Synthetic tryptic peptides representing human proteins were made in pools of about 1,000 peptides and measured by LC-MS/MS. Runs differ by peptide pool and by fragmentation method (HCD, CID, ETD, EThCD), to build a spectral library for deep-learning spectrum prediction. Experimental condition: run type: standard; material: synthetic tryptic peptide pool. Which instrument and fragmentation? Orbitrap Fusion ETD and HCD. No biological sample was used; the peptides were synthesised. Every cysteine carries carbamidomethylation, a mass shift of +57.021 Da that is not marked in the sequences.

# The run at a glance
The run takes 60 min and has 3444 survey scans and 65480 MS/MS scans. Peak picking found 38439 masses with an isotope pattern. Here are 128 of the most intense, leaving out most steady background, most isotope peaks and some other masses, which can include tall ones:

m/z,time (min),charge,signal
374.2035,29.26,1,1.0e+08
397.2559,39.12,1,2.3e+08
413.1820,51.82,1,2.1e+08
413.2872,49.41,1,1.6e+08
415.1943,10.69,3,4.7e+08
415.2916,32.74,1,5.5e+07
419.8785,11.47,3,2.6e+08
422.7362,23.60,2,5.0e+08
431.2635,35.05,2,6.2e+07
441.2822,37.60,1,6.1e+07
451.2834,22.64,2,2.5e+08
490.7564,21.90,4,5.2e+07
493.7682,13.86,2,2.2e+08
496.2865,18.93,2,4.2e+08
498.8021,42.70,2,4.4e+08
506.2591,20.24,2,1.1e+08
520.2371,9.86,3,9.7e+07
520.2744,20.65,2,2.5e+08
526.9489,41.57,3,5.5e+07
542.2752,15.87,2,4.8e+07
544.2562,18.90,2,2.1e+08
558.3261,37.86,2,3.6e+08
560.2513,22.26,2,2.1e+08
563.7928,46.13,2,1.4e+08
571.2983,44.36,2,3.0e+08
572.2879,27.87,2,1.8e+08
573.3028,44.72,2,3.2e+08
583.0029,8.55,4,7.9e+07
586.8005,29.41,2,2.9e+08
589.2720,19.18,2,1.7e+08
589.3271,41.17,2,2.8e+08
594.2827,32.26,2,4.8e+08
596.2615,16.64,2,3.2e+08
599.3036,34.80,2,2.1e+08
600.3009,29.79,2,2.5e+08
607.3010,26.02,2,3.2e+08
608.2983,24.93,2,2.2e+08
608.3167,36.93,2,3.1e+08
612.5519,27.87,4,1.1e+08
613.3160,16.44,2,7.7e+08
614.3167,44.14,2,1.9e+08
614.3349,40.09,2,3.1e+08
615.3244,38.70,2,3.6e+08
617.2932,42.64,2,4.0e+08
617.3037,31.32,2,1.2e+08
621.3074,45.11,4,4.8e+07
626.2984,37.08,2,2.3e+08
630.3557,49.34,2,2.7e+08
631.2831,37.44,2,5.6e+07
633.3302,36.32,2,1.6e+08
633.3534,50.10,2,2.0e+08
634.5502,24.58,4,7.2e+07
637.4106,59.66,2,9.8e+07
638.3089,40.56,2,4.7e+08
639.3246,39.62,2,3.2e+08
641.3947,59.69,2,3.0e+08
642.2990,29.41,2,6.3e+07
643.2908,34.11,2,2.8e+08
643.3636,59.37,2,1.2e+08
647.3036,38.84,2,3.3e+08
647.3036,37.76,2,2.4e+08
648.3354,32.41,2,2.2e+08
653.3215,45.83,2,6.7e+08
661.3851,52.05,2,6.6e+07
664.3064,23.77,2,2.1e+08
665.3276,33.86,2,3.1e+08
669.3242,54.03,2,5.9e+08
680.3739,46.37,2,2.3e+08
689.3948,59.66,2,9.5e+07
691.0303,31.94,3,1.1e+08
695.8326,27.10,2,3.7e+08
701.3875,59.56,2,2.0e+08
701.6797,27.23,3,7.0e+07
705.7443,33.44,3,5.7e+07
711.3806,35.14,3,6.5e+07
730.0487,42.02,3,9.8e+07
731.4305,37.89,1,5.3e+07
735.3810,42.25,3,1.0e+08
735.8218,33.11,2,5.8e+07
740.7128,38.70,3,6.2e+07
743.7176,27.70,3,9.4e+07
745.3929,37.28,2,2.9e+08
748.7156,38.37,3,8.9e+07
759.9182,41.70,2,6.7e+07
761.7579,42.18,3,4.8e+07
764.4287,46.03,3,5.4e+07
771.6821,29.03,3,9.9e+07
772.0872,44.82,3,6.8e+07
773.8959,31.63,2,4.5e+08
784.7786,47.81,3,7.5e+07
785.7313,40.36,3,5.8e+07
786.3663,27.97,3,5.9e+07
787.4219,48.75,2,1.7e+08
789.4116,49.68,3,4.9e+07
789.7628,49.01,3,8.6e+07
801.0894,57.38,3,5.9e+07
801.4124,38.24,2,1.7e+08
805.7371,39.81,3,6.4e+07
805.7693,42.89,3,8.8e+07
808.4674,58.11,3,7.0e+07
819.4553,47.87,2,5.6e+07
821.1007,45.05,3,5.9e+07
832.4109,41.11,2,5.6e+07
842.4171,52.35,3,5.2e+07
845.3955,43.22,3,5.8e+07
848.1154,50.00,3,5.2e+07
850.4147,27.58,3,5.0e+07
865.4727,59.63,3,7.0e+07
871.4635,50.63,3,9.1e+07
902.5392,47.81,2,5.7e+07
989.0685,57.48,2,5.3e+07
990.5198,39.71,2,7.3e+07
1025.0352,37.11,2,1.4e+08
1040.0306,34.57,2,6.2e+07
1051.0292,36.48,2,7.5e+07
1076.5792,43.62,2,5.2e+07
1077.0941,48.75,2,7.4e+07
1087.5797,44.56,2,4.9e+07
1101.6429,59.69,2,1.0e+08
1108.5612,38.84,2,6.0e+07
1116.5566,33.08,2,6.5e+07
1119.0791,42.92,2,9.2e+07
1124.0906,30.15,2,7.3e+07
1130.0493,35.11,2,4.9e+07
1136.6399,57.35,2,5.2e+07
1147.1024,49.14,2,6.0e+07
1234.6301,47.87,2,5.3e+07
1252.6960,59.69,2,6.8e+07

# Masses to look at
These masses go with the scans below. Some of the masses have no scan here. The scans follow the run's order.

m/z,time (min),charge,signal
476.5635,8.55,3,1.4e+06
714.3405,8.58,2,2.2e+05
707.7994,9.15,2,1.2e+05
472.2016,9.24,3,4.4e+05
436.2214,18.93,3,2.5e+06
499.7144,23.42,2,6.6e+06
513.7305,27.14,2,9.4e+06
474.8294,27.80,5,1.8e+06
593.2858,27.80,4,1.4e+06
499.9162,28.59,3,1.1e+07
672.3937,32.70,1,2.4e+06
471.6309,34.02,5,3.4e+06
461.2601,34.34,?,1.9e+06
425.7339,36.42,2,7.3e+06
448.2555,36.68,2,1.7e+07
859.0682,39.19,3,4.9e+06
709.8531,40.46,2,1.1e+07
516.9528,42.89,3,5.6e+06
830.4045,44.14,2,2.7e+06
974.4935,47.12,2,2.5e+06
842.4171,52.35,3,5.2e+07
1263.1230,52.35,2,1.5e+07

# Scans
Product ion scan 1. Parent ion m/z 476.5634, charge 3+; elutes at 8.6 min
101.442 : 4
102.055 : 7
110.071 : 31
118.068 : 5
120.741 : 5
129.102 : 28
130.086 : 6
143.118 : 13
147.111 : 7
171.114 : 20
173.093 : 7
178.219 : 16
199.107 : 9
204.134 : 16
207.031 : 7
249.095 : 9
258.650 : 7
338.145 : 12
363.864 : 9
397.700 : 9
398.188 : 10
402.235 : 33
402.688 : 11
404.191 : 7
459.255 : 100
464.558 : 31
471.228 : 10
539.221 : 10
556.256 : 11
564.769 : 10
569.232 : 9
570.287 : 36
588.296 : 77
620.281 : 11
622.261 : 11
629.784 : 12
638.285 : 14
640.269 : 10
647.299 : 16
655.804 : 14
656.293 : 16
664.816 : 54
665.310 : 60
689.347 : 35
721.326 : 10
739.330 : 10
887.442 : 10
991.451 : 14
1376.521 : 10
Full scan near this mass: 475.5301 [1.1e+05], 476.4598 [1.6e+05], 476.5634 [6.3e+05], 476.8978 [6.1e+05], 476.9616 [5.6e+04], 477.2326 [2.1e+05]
Labelled peaks: imm. E = 102.055, imm. H = 110.071, y1-H2O = 129.102, y1-NH3 = 130.086, a2 = 143.118, y1 = 147.111, b2 = 171.114, int(PT) = 199.107, y2 = 204.134, int(AEH) = 338.145, y4 = 402.235, y5 = 459.255, y11-NH3++ = 556.256, y11++ = 564.769, y6-H2O = 570.287, y6 = 588.296, b6-H2O = 620.281, b6 = 638.285, y13-H2O++ = 655.804, y13-NH3++ = 656.293, y13++ = 664.816, y13++ isotope = 665.310, y7 = 689.347, b7-H2O = 721.326, b7 = 739.330, y10 = 991.451
Sequence: VAEHSNTTEGPTGK - firm, 99%

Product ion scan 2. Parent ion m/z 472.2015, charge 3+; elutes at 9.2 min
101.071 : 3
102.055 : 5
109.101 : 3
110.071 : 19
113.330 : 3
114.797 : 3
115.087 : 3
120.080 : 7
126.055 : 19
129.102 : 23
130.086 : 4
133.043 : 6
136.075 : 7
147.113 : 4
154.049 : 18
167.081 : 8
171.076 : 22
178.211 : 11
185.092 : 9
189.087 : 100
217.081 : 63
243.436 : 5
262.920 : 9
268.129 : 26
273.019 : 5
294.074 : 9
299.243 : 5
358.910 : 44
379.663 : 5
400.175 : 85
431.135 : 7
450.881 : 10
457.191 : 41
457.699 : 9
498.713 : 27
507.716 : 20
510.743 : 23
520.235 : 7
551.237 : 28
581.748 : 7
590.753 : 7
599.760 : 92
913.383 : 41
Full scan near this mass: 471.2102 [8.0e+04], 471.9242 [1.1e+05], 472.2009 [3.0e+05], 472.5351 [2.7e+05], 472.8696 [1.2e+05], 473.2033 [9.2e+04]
Labelled peaks: imm. Q = 101.071, imm. E = 102.055, imm. H = 110.071, imm. C(cam) = 133.043, int(PS-H2O) = 167.081, int(PS) = 185.092, a2 = 189.087, b2 = 217.081, y2 = 294.074, y10+++ = 400.175, y3 = 431.135, y7++ = 457.191, y7++ isotope = 457.699, y8-H2O++ = 498.713, y8++ = 507.716, y9++ = 551.237, y10-H2O++ = 590.753, y10++ = 599.760, y7 = 913.383
Sequence: SEPSTPQEKHDC - firm, 99%

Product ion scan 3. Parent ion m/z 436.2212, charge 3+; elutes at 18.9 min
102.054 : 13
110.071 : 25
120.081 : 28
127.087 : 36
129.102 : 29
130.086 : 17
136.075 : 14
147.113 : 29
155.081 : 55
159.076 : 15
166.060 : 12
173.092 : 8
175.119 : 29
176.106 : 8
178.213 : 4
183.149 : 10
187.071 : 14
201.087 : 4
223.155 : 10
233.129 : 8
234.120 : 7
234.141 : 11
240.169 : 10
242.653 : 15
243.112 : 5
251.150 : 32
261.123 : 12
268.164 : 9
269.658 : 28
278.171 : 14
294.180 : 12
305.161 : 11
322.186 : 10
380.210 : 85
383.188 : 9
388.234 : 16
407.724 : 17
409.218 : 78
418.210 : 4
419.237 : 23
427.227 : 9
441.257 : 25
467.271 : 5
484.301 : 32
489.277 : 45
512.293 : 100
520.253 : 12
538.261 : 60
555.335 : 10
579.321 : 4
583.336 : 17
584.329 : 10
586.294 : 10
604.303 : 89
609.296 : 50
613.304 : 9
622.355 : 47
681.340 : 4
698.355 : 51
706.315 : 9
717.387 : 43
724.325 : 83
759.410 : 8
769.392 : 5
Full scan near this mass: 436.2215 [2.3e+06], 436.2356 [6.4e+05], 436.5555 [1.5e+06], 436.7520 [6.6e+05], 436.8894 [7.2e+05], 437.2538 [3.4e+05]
Labelled peaks: imm. E = 102.054, imm. F = 120.081, b2-NH3++ = 127.087, int(AD-CO) = 159.076, int(AE-CO) = 173.092, y1 = 175.119, int(AD) = 187.071, int(AE) = 201.087, int(GNA) = 243.112, y4-NH3++ = 261.123, y2 = 322.186, y3 = 409.218, b4 = 441.257, a5 = 484.301, b5 = 512.293, y4-H2O = 520.253, y4 = 538.261, a6 = 555.335, b6 = 583.336, b6 isotope = 584.329, y5 = 609.296, b7 = 698.355, y6-H2O = 706.315, y6 = 724.325, b8 = 769.392
Sequence: LRGNAADAESFR - firm, 99%

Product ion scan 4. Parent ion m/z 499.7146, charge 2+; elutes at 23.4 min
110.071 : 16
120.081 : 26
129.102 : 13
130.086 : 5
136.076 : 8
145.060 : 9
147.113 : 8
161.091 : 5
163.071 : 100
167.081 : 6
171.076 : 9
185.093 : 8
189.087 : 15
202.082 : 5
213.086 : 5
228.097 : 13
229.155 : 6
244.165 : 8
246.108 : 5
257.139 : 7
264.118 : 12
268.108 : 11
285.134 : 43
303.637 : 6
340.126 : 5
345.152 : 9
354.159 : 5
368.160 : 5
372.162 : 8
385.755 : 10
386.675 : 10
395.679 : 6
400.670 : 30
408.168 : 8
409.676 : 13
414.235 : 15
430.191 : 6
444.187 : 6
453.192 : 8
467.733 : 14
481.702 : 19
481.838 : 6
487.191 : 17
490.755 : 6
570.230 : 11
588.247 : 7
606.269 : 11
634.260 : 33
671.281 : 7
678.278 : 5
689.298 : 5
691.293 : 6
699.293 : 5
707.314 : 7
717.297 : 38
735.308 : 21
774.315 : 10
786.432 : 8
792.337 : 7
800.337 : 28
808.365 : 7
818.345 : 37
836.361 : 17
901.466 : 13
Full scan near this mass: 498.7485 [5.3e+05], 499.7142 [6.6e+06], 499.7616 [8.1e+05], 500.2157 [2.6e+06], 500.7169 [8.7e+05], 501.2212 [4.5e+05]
Labelled peaks: imm. H = 110.071, imm. F = 120.081, y2-H2O = 145.060, int(TS-CO) = 161.091, y2 = 163.071, int(TS-H2O) = 171.076, int(TS) = 189.087, y3-H2O = 246.108, a2 = 257.139, y3 = 264.118, b2 = 285.134, int(HSD) = 340.126, b3-H2O = 354.159, b6++ = 368.160, b3 = 372.162, b7-H2O++ = 409.676, b8-H2O++ = 453.192, b4 = 487.191, a5 = 606.269, b5 = 634.260, a6 = 707.314, b6-H2O = 717.297, b6 = 735.308, a7 = 808.365, b7-H2O = 818.345, b7 = 836.361
Sequence: FHSDFTTSG - firm, 99%

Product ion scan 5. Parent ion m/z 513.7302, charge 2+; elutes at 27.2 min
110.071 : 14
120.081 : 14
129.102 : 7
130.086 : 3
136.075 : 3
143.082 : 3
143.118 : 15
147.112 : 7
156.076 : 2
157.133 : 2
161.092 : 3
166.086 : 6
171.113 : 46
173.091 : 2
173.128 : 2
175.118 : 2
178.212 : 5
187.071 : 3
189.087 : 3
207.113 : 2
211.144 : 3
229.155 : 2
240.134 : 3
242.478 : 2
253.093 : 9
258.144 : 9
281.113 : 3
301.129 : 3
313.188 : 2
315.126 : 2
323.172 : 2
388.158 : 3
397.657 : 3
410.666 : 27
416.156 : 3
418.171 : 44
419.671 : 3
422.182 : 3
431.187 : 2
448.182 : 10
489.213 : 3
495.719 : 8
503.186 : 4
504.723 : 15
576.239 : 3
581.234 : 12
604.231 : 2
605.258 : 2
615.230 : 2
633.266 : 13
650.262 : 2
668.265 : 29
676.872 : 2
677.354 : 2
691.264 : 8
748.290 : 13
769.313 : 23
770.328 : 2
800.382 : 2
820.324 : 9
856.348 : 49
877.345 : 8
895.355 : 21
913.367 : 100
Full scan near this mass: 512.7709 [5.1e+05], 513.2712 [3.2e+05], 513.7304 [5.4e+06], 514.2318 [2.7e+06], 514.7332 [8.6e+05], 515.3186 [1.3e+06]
Labelled peaks: imm. H = 110.071, imm. F = 120.081, imm. Y = 136.075, a2 = 143.118, int(ST-CO) = 161.092, y1 = 166.086, b2 = 171.113, int(ST) = 189.087, b3-H2O = 240.134, int(HD) = 253.093, b3 = 258.144, y2 = 281.113, int(YH) = 301.129, int(SYH) = 388.158, int(YHD) = 416.156, y3 = 418.171, y7-H2O++ = 419.671, b8-H2O++ = 422.182, b8++ = 431.187, y8-H2O++ = 448.182, int(TSYH) = 489.213, int(SYHD) = 503.186, precursor-H2O++ = 504.723, y4 = 581.234, y5-H2O = 650.262, y5 = 668.265, y6 = 769.313, y6 isotope = 770.328, y7 = 856.348, y8-H2O = 895.355, y8 = 913.367
Sequence: LGSTSYHDF - firm, 99%

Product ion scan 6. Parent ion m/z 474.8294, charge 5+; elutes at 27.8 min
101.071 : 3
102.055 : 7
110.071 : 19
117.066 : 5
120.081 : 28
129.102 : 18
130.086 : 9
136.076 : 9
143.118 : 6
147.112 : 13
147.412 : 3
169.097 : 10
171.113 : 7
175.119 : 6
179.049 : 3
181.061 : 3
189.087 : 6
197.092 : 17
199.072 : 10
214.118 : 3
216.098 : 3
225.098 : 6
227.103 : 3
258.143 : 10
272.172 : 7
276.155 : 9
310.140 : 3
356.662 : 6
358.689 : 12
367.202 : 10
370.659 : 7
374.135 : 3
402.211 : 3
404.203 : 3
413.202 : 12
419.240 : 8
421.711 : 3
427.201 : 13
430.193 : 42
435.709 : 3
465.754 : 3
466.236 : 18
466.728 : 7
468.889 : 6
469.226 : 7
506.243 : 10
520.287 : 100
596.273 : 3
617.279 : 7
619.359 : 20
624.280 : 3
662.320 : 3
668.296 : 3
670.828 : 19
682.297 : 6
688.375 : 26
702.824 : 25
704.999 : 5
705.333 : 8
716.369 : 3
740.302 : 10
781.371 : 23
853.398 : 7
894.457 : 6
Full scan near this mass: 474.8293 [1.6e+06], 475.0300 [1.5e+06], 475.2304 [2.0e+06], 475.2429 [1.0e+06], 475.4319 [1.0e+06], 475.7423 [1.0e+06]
Labelled peaks: imm. Q = 101.071, imm. E = 102.055, imm. H = 110.071, imm. F = 120.081, y1-H2O = 129.102, y1-NH3 = 130.086, a2 = 143.118, y1 = 147.112, b2 = 171.113, b3 = 258.143, y2 = 276.155, int(PEM[Oxidation]) = 374.135, b8++ = 427.201, y11+++ = 468.889, y11+++ isotope = 469.226, y4 = 506.243, y5-NH3 = 617.279, int(PEM[Oxidation]HI) = 624.280, y11-CH4SO++ = 670.828, y11++ = 702.824, y17+++ = 704.999, y17+++ isotope = 705.333, y6 = 781.371, b8 = 853.398, y7 = 894.457
Sequence: LGSSFHSHLPEM[Oxidation]HIFQTEEK - good, 90%

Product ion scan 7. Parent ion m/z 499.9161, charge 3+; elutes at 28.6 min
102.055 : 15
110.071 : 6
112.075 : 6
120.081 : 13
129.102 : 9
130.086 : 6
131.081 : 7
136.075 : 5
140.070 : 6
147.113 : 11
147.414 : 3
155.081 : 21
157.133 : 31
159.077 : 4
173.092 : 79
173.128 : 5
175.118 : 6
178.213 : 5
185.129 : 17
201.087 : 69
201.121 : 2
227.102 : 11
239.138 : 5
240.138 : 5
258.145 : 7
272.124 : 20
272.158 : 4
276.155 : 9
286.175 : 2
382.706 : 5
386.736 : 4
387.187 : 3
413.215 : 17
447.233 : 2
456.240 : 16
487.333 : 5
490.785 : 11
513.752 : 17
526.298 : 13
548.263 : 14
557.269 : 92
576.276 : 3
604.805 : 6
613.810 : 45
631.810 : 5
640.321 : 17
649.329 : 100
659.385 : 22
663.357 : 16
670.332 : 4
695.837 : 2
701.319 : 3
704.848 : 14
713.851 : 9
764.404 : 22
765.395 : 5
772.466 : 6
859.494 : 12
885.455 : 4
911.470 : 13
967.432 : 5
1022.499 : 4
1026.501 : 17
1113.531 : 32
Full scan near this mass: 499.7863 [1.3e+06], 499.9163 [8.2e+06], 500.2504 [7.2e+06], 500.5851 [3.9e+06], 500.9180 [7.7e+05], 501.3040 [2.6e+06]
Labelled peaks: imm. E = 102.055, imm. H = 110.071, imm. F = 120.081, y1-H2O = 129.102, y1-NH3 = 130.086, y1 = 147.113, int(AL-CO) = 157.133, a2 = 173.092, int(LS-CO) = 173.128, int(AL) = 185.129, b2 = 201.087, int(LS) = 201.121, y2-H2O = 258.145, b3 = 272.124, int(ALS) = 272.158, y2 = 276.155, y6++ = 382.706, int(ALSD) = 387.187, y3 = 413.215, y7-H2O++ = 447.233, y7++ = 456.240, y8++ = 513.752, y4 = 526.298, y9-H2O++ = 548.263, y9++ = 557.269, y10-H2O++ = 604.805, y10++ = 613.810, y11-H2O++ = 640.321, y11++ = 649.329, y5 = 663.357, y12-H2O++ = 704.848, y12++ = 713.851, y6 = 764.404, y6 isotope = 765.395, y7 = 911.470, y8 = 1026.501, y9 = 1113.531
Sequence: AEALSDFTHLHEK - firm, 99%

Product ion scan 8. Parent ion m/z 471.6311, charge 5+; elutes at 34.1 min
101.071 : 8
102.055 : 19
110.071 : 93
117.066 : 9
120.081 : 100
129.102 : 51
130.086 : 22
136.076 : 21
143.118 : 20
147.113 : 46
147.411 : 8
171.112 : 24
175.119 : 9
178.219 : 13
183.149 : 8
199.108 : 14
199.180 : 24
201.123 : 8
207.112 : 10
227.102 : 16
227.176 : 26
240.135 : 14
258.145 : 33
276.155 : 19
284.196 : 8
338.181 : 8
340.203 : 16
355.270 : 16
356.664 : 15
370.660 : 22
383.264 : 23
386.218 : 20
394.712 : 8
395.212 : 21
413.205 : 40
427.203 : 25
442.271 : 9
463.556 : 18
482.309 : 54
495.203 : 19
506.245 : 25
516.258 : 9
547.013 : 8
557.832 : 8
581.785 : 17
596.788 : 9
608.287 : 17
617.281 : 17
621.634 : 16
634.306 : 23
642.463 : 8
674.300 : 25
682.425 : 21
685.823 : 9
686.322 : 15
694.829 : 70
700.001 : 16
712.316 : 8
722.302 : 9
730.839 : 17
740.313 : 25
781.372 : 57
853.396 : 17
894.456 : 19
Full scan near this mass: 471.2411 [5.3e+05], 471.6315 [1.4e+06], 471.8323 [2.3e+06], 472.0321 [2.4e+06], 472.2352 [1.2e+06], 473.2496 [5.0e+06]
Relative to scan 6, the neutral mass is about 15.99 Da lighter. Shared peaks include scan 6's b3, b8, b8++, y1, y2, y4, y6 and y7. Shifted by that mass, divided by the ion's charge: scan 6's y11++ to 694.829, y11+++ to 463.556.
Labelled peaks: imm. Q = 101.071, imm. E = 102.055, imm. H = 110.071, imm. F = 120.081, y1-H2O = 129.102, y1-NH3 = 130.086, a2 = 143.118, y1 = 147.113, b2 = 171.112, int(PE-CO) = 199.108, int(PE) = 227.102, b3-H2O = 240.135, b3 = 258.145, y2 = 276.155, int(SHL) = 338.181, b8++ = 427.203, y11+++ = 463.556, int(PEMH) = 495.203, y4 = 506.245, y8++ = 516.258, y9++ = 581.785, b11++ = 596.788, int(PEMHI) = 608.287, y5-NH3 = 617.281, y15+++ = 621.634, y5 = 634.306, y11-H2O++ = 685.823, y11-NH3++ = 686.322, y11++ = 694.829, b13++ = 730.839, y6 = 781.372, b8 = 853.396, y7 = 894.456
Sequence: LGSSFHSHLPEMHIFQTEEK - firm, 99%

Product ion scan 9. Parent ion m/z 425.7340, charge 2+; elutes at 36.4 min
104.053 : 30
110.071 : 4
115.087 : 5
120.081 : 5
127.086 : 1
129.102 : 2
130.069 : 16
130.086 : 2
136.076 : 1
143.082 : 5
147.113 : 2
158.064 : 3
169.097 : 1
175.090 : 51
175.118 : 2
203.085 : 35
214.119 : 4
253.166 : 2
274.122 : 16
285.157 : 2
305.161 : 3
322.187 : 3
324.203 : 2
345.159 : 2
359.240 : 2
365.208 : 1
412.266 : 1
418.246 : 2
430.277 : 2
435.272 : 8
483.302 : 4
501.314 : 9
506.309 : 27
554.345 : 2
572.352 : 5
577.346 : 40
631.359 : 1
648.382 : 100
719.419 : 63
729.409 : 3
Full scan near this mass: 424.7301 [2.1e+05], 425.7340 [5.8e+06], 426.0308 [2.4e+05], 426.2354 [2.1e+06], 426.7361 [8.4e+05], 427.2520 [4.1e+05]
Labelled peaks: imm. M = 104.053, int(AA-CO) = 115.087, imm. F = 120.081, int(AA) = 143.082, a2 = 175.090, b2 = 203.085, int(AAA) = 214.119, b3 = 274.122, int(AAAA) = 285.157, y2-NH3 = 305.161, y2 = 322.187, b4 = 345.159, int(AALR) = 412.266, y3-NH3 = 418.246, y3 = 435.272, y4 = 506.309, y5 = 577.346, y6-NH3 = 631.359, y6 = 648.382, y7 = 719.419
Sequence: MAAAALRF - firm, 99%

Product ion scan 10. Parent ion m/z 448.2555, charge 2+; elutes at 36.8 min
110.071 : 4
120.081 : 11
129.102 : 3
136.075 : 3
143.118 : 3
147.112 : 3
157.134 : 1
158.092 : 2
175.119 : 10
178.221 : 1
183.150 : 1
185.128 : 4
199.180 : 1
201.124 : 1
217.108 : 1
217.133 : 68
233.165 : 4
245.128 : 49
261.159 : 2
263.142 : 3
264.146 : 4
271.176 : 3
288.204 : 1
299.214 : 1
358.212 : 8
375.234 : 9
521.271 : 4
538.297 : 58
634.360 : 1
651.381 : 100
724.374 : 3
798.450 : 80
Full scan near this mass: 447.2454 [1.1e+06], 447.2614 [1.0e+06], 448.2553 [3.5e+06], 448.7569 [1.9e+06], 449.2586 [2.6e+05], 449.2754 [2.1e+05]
Labelled peaks: imm. F = 120.081, imm. Y = 136.075, y1-NH3 = 158.092, y1 = 175.119, int(SL) = 201.124, a2 = 217.133, int(FI-CO) = 233.165, b2 = 245.128, int(FI) = 261.159, y2-NH3 = 271.176, y2 = 288.204, b3 = 358.212, y3 = 375.234, b4 = 521.271, y4 = 538.297, y5-NH3 = 634.360, y5 = 651.381, y6 = 798.450
Sequence: PFIYSLR - firm, 98%

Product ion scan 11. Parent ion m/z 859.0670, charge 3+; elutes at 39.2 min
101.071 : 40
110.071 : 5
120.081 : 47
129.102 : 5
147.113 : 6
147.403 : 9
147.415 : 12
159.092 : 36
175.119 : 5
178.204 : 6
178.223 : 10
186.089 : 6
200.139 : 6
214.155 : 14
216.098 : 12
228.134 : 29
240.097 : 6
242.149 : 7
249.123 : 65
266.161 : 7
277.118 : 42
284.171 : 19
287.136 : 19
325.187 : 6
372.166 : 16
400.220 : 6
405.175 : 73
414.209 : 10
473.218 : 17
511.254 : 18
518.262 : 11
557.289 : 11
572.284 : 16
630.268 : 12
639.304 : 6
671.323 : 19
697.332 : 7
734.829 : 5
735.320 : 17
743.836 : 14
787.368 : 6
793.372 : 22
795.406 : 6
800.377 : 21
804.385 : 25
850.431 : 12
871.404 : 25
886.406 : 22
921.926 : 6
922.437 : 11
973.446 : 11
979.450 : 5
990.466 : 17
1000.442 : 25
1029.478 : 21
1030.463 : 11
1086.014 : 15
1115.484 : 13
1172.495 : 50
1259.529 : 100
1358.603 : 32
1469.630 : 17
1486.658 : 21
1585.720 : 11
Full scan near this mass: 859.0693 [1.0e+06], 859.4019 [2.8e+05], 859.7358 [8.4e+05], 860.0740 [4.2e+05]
Labelled peaks: imm. Q = 101.071, imm. H = 110.071, imm. F = 120.081, y1-H2O = 129.102, y1 = 147.113, imm. W = 159.092, int(NA) = 186.089, int(VQ-CO) = 200.139, int(QI-CO) = 214.155, int(TN) = 216.098, int(VQ) = 228.134, int(QI) = 242.149, a2 = 249.123, y2-H2O = 266.161, b2 = 277.118, y2 = 284.171, int(TNA) = 287.136, int(NAW) = 372.166, int(ITNA) = 400.220, b3 = 405.175, int(WVQ) = 414.209, int(TNAW) = 473.218, b4 = 518.262, y4 = 557.289, y11++ = 630.268, y5 = 671.323, y13-H2O++ = 734.829, y13-NH3++ = 735.320, y13++ = 743.836, b7-NH3 = 787.368, y14++ = 793.372, y6 = 800.377, b7 = 804.385, y7 = 871.404, y15++ = 886.406, y16++ = 921.926, y16++ isotope = 922.437, b8-NH3 = 973.446, b8 = 990.466, y8 = 1000.442, y18++ = 1029.478, y19++ = 1086.014, y9 = 1115.484, y10 = 1172.495, y11 = 1259.529, y12 = 1358.603, y13-NH3 = 1469.630, y13 = 1486.658, y14 = 1585.720
Sequence: FEQITNAWVQVSGDEAENCIHK - firm, 99%

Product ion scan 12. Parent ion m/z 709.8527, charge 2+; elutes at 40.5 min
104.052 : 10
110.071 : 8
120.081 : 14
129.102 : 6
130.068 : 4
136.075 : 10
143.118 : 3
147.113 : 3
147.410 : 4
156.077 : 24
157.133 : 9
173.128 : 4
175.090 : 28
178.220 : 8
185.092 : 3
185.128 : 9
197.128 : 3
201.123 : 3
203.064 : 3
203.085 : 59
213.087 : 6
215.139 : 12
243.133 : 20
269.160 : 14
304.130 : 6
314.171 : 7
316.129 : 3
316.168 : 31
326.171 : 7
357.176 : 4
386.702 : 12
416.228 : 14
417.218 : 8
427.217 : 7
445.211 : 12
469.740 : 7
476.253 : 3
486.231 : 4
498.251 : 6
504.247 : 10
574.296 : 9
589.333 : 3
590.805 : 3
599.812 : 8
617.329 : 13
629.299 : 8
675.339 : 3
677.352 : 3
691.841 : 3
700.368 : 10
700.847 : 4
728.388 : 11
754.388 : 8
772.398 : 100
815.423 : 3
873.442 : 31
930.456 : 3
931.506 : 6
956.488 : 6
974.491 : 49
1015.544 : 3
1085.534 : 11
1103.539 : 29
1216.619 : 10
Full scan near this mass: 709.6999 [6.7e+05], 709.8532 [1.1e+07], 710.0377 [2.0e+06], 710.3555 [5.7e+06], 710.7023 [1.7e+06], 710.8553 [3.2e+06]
Labelled peaks: imm. M = 104.052, imm. H = 110.071, imm. F = 120.081, y1 = 156.077, int(AL-CO) = 157.133, a2 = 175.090, int(AL) = 185.128, b2 = 203.085, int(LE-CO) = 215.139, int(LE) = 243.133, y2 = 269.160, int(ALE) = 314.171, b3 = 316.168, int(PTSA) = 357.176, y7++ = 386.702, y3 = 416.228, a4 = 417.218, b4 = 445.211, int(PTSAF) = 504.247, y5 = 574.296, y11-H2O++ = 599.812, int(PTSAFL) = 617.329, b6-H2O = 629.299, y6 = 675.339, precursor-H2O++ = 700.847, y7-H2O = 754.388, y7 = 772.398, y8 = 873.442, y9-H2O = 956.488, y9 = 974.491, y10 = 1103.539, y11 = 1216.619
Sequence: MALETTPTSAFLH - firm, 99%

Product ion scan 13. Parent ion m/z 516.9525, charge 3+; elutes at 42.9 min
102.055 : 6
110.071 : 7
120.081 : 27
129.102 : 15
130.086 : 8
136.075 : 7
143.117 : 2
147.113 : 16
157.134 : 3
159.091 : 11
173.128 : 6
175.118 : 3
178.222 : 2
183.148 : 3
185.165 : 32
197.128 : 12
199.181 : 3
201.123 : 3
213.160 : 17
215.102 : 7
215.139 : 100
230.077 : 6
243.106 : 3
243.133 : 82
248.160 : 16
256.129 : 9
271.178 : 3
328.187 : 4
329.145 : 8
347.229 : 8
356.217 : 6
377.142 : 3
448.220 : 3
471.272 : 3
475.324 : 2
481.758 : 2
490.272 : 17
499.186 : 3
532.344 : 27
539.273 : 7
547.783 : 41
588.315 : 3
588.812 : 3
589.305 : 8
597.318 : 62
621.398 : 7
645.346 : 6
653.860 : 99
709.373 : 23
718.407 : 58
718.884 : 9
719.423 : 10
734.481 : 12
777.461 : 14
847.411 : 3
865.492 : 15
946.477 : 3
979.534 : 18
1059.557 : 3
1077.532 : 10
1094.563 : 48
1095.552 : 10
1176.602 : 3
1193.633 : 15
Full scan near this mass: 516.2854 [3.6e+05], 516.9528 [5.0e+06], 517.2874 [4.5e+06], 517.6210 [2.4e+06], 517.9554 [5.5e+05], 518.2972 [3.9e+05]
Labelled peaks: imm. E = 102.055, imm. F = 120.081, y1-H2O = 129.102, y1-NH3 = 130.086, y1 = 147.113, imm. W = 159.091, int(VT-CO) = 173.128, int(IV-CO) = 185.165, int(VT) = 201.123, int(IV) = 213.160, int(VD) = 215.102, a2 = 215.139, int(DN) = 230.077, b2 = 243.133, y2 = 248.160, int(IVD) = 328.187, int(VDN) = 329.145, y3 = 347.229, b3 = 356.217, int(DNF) = 377.142, int(WGKV) = 471.272, y4 = 475.324, y8-NH3++ = 481.758, y8++ = 490.272, y5 = 532.344, y9-NH3++ = 539.273, y9++ = 547.783, y10-H2O++ = 588.315, y10-NH3++ = 588.812, y10++ = 597.318, y11-NH3++ = 645.346, y11++ = 653.860, y12-H2O++ = 709.373, y7 = 865.492, y8 = 979.534, y9-NH3 = 1077.532, y9 = 1094.563, y9 isotope = 1095.552, y10-NH3 = 1176.602, y10 = 1193.633
Sequence: LEIVDNFWGKVTK - firm, 99%

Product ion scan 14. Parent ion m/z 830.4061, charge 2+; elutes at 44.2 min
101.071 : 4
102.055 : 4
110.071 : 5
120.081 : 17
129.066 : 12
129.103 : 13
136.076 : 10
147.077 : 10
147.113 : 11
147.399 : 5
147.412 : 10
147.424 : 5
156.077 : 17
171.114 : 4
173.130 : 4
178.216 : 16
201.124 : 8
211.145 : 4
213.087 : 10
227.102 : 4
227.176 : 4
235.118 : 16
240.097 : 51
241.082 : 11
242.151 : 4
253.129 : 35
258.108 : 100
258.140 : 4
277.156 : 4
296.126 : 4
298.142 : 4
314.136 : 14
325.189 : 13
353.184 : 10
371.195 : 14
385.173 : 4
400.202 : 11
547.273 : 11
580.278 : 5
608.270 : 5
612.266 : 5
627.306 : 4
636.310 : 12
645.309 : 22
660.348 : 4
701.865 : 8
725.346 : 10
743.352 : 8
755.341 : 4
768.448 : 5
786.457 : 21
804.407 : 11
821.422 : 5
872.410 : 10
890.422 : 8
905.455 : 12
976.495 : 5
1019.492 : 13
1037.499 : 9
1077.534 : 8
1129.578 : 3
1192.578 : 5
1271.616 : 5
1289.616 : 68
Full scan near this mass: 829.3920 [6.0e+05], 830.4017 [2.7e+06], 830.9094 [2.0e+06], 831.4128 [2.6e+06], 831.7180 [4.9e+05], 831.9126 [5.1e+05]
Labelled peaks: imm. Q = 101.071, a1 = 102.055, imm. H = 110.071, imm. F = 120.081, y1 = 156.077, int(SI-CO) = 173.130, int(SI) = 201.124, int(IP) = 211.145, int(PD) = 213.087, y2-H2O = 235.118, b2-H2O = 240.097, b2-NH3 = 241.082, int(QI) = 242.151, y2 = 253.129, b2 = 258.108, int(PDT-H2O) = 296.126, int(PDT) = 314.136, b3-H2O = 353.184, b3 = 371.195, int(PDTA) = 385.173, y3 = 400.202, y4 = 547.273, y12-H2O++ = 636.310, y12++ = 645.309, y5 = 660.348, y13++ = 701.865, b7 = 755.341, y7 = 804.407, y8 = 905.455, y9 = 976.495, y10 = 1077.534, y11 = 1192.578, y12-H2O = 1271.616, y12 = 1289.616
Sequence: EQIPDTATGSIFFPH - firm, 99%

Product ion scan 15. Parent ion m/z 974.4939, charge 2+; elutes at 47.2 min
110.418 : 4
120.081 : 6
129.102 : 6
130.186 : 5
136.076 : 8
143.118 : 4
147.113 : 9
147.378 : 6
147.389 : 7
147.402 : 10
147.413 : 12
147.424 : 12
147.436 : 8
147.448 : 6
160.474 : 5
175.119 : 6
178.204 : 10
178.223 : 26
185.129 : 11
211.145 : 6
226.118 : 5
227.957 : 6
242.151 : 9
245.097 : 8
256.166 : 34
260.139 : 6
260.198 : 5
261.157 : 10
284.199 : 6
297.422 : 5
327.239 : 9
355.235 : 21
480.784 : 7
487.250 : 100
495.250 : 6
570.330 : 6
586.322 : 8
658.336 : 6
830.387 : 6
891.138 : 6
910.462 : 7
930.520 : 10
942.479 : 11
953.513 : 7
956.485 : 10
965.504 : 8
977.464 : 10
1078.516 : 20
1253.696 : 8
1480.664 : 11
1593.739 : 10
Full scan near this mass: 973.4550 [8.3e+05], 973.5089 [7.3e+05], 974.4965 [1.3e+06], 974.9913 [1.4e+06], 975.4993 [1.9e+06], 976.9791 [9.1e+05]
Labelled peaks: imm. F = 120.081, y1-H2O = 129.102, y1 = 147.113, b2 = 185.129, int(AAV) = 242.151, b3 = 256.166, y2 = 261.157, int(AVL) = 284.199, a4 = 327.239, b4 = 355.235, y4 = 487.250, y5 = 586.322, y7 = 830.387, b9-H2O = 953.513, precursor-H2O++ = 965.504, y8 = 977.464, y9 = 1078.516, y12 = 1480.664, y13 = 1593.739
Sequence: LAAVLECLTFEDVPENK - firm, 99%

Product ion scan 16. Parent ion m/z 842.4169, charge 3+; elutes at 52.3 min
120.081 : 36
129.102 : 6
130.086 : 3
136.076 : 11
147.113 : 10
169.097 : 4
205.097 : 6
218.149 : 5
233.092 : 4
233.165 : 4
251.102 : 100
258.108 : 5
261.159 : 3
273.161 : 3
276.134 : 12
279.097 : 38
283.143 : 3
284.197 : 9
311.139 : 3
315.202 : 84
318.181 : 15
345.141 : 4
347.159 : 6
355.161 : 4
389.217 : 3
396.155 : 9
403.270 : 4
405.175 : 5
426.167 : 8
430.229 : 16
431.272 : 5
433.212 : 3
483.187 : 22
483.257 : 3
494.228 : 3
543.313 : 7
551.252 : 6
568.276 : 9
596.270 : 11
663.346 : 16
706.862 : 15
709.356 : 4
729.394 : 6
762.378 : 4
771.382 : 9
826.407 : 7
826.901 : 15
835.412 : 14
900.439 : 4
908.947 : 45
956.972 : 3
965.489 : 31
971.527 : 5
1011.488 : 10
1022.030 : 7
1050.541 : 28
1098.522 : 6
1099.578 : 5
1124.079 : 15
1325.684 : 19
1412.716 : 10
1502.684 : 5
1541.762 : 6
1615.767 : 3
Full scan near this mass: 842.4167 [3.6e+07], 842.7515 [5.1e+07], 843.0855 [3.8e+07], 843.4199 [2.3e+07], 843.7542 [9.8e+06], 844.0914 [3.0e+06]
Labelled peaks: imm. F = 120.081, y1-H2O = 129.102, y1-NH3 = 130.086, imm. Y = 136.076, y1 = 147.113, int(PA) = 169.097, int(FG) = 205.097, y2 = 218.149, int(LF-CO) = 233.165, a2 = 251.102, int(QE) = 258.108, int(LF) = 261.159, int(FQ) = 276.134, b2 = 279.097, int(YF-CO) = 283.143, int(GLL) = 284.197, int(YF) = 311.139, y3 = 315.202, int(FGL) = 318.181, int(QES) = 345.141, int(PEQ) = 355.161, int(LFQ) = 389.217, int(FQE) = 405.175, b3 = 426.167, y4 = 430.229, int(FGLL) = 431.272, b4 = 483.187, int(PEQK) = 483.257, y5 = 543.313, a5 = 568.276, b5 = 596.270, y11++ = 663.346, y12++ = 706.862, b6 = 709.356, y6 = 729.394, y13-H2O++ = 762.378, y13++ = 771.382, y7-NH3 = 826.407, y14-NH3++ = 826.901, y14++ = 835.412, y15-NH3++ = 900.439, y15++ = 908.947, y16-NH3++ = 956.972, y16++ = 965.489, y8 = 971.527, y17++ = 1022.030, y18++ = 1050.541, y19++ = 1124.079, y11 = 1325.684, y12 = 1412.716, y13 = 1541.762
Sequence: DYFGLLFQESPEQKNWLDPAK - firm, 99%

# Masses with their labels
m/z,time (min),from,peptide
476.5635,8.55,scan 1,VAEHSNTTEGPTGK
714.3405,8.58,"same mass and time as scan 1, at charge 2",VAEHSNTTEGPTGK
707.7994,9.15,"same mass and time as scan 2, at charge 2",SEPSTPQEKHDC
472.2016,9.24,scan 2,SEPSTPQEKHDC
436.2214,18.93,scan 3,LRGNAADAESFR
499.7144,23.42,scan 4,FHSDFTTSG
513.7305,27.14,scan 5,LGSTSYHDF
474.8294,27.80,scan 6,LGSSFHSHLPEM[Oxidation]HIFQTEEK
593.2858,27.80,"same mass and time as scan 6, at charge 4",LGSSFHSHLPEM[Oxidation]HIFQTEEK
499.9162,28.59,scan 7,AEALSDFTHLHEK
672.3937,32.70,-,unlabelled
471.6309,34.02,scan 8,LGSSFHSHLPEMHIFQTEEK
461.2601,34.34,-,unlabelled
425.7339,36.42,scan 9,MAAAALRF
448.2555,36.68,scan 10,PFIYSLR
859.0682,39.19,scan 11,FEQITNAWVQVSGDEAENCIHK
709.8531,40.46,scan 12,MALETTPTSAFLH
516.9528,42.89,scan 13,LEIVDNFWGKVTK
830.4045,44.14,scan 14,EQIPDTATGSIFFPH
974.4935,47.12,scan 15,LAAVLECLTFEDVPENK
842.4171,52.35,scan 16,DYFGLLFQESPEQKNWLDPAK
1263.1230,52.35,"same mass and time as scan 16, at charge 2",DYFGLLFQESPEQKNWLDPAK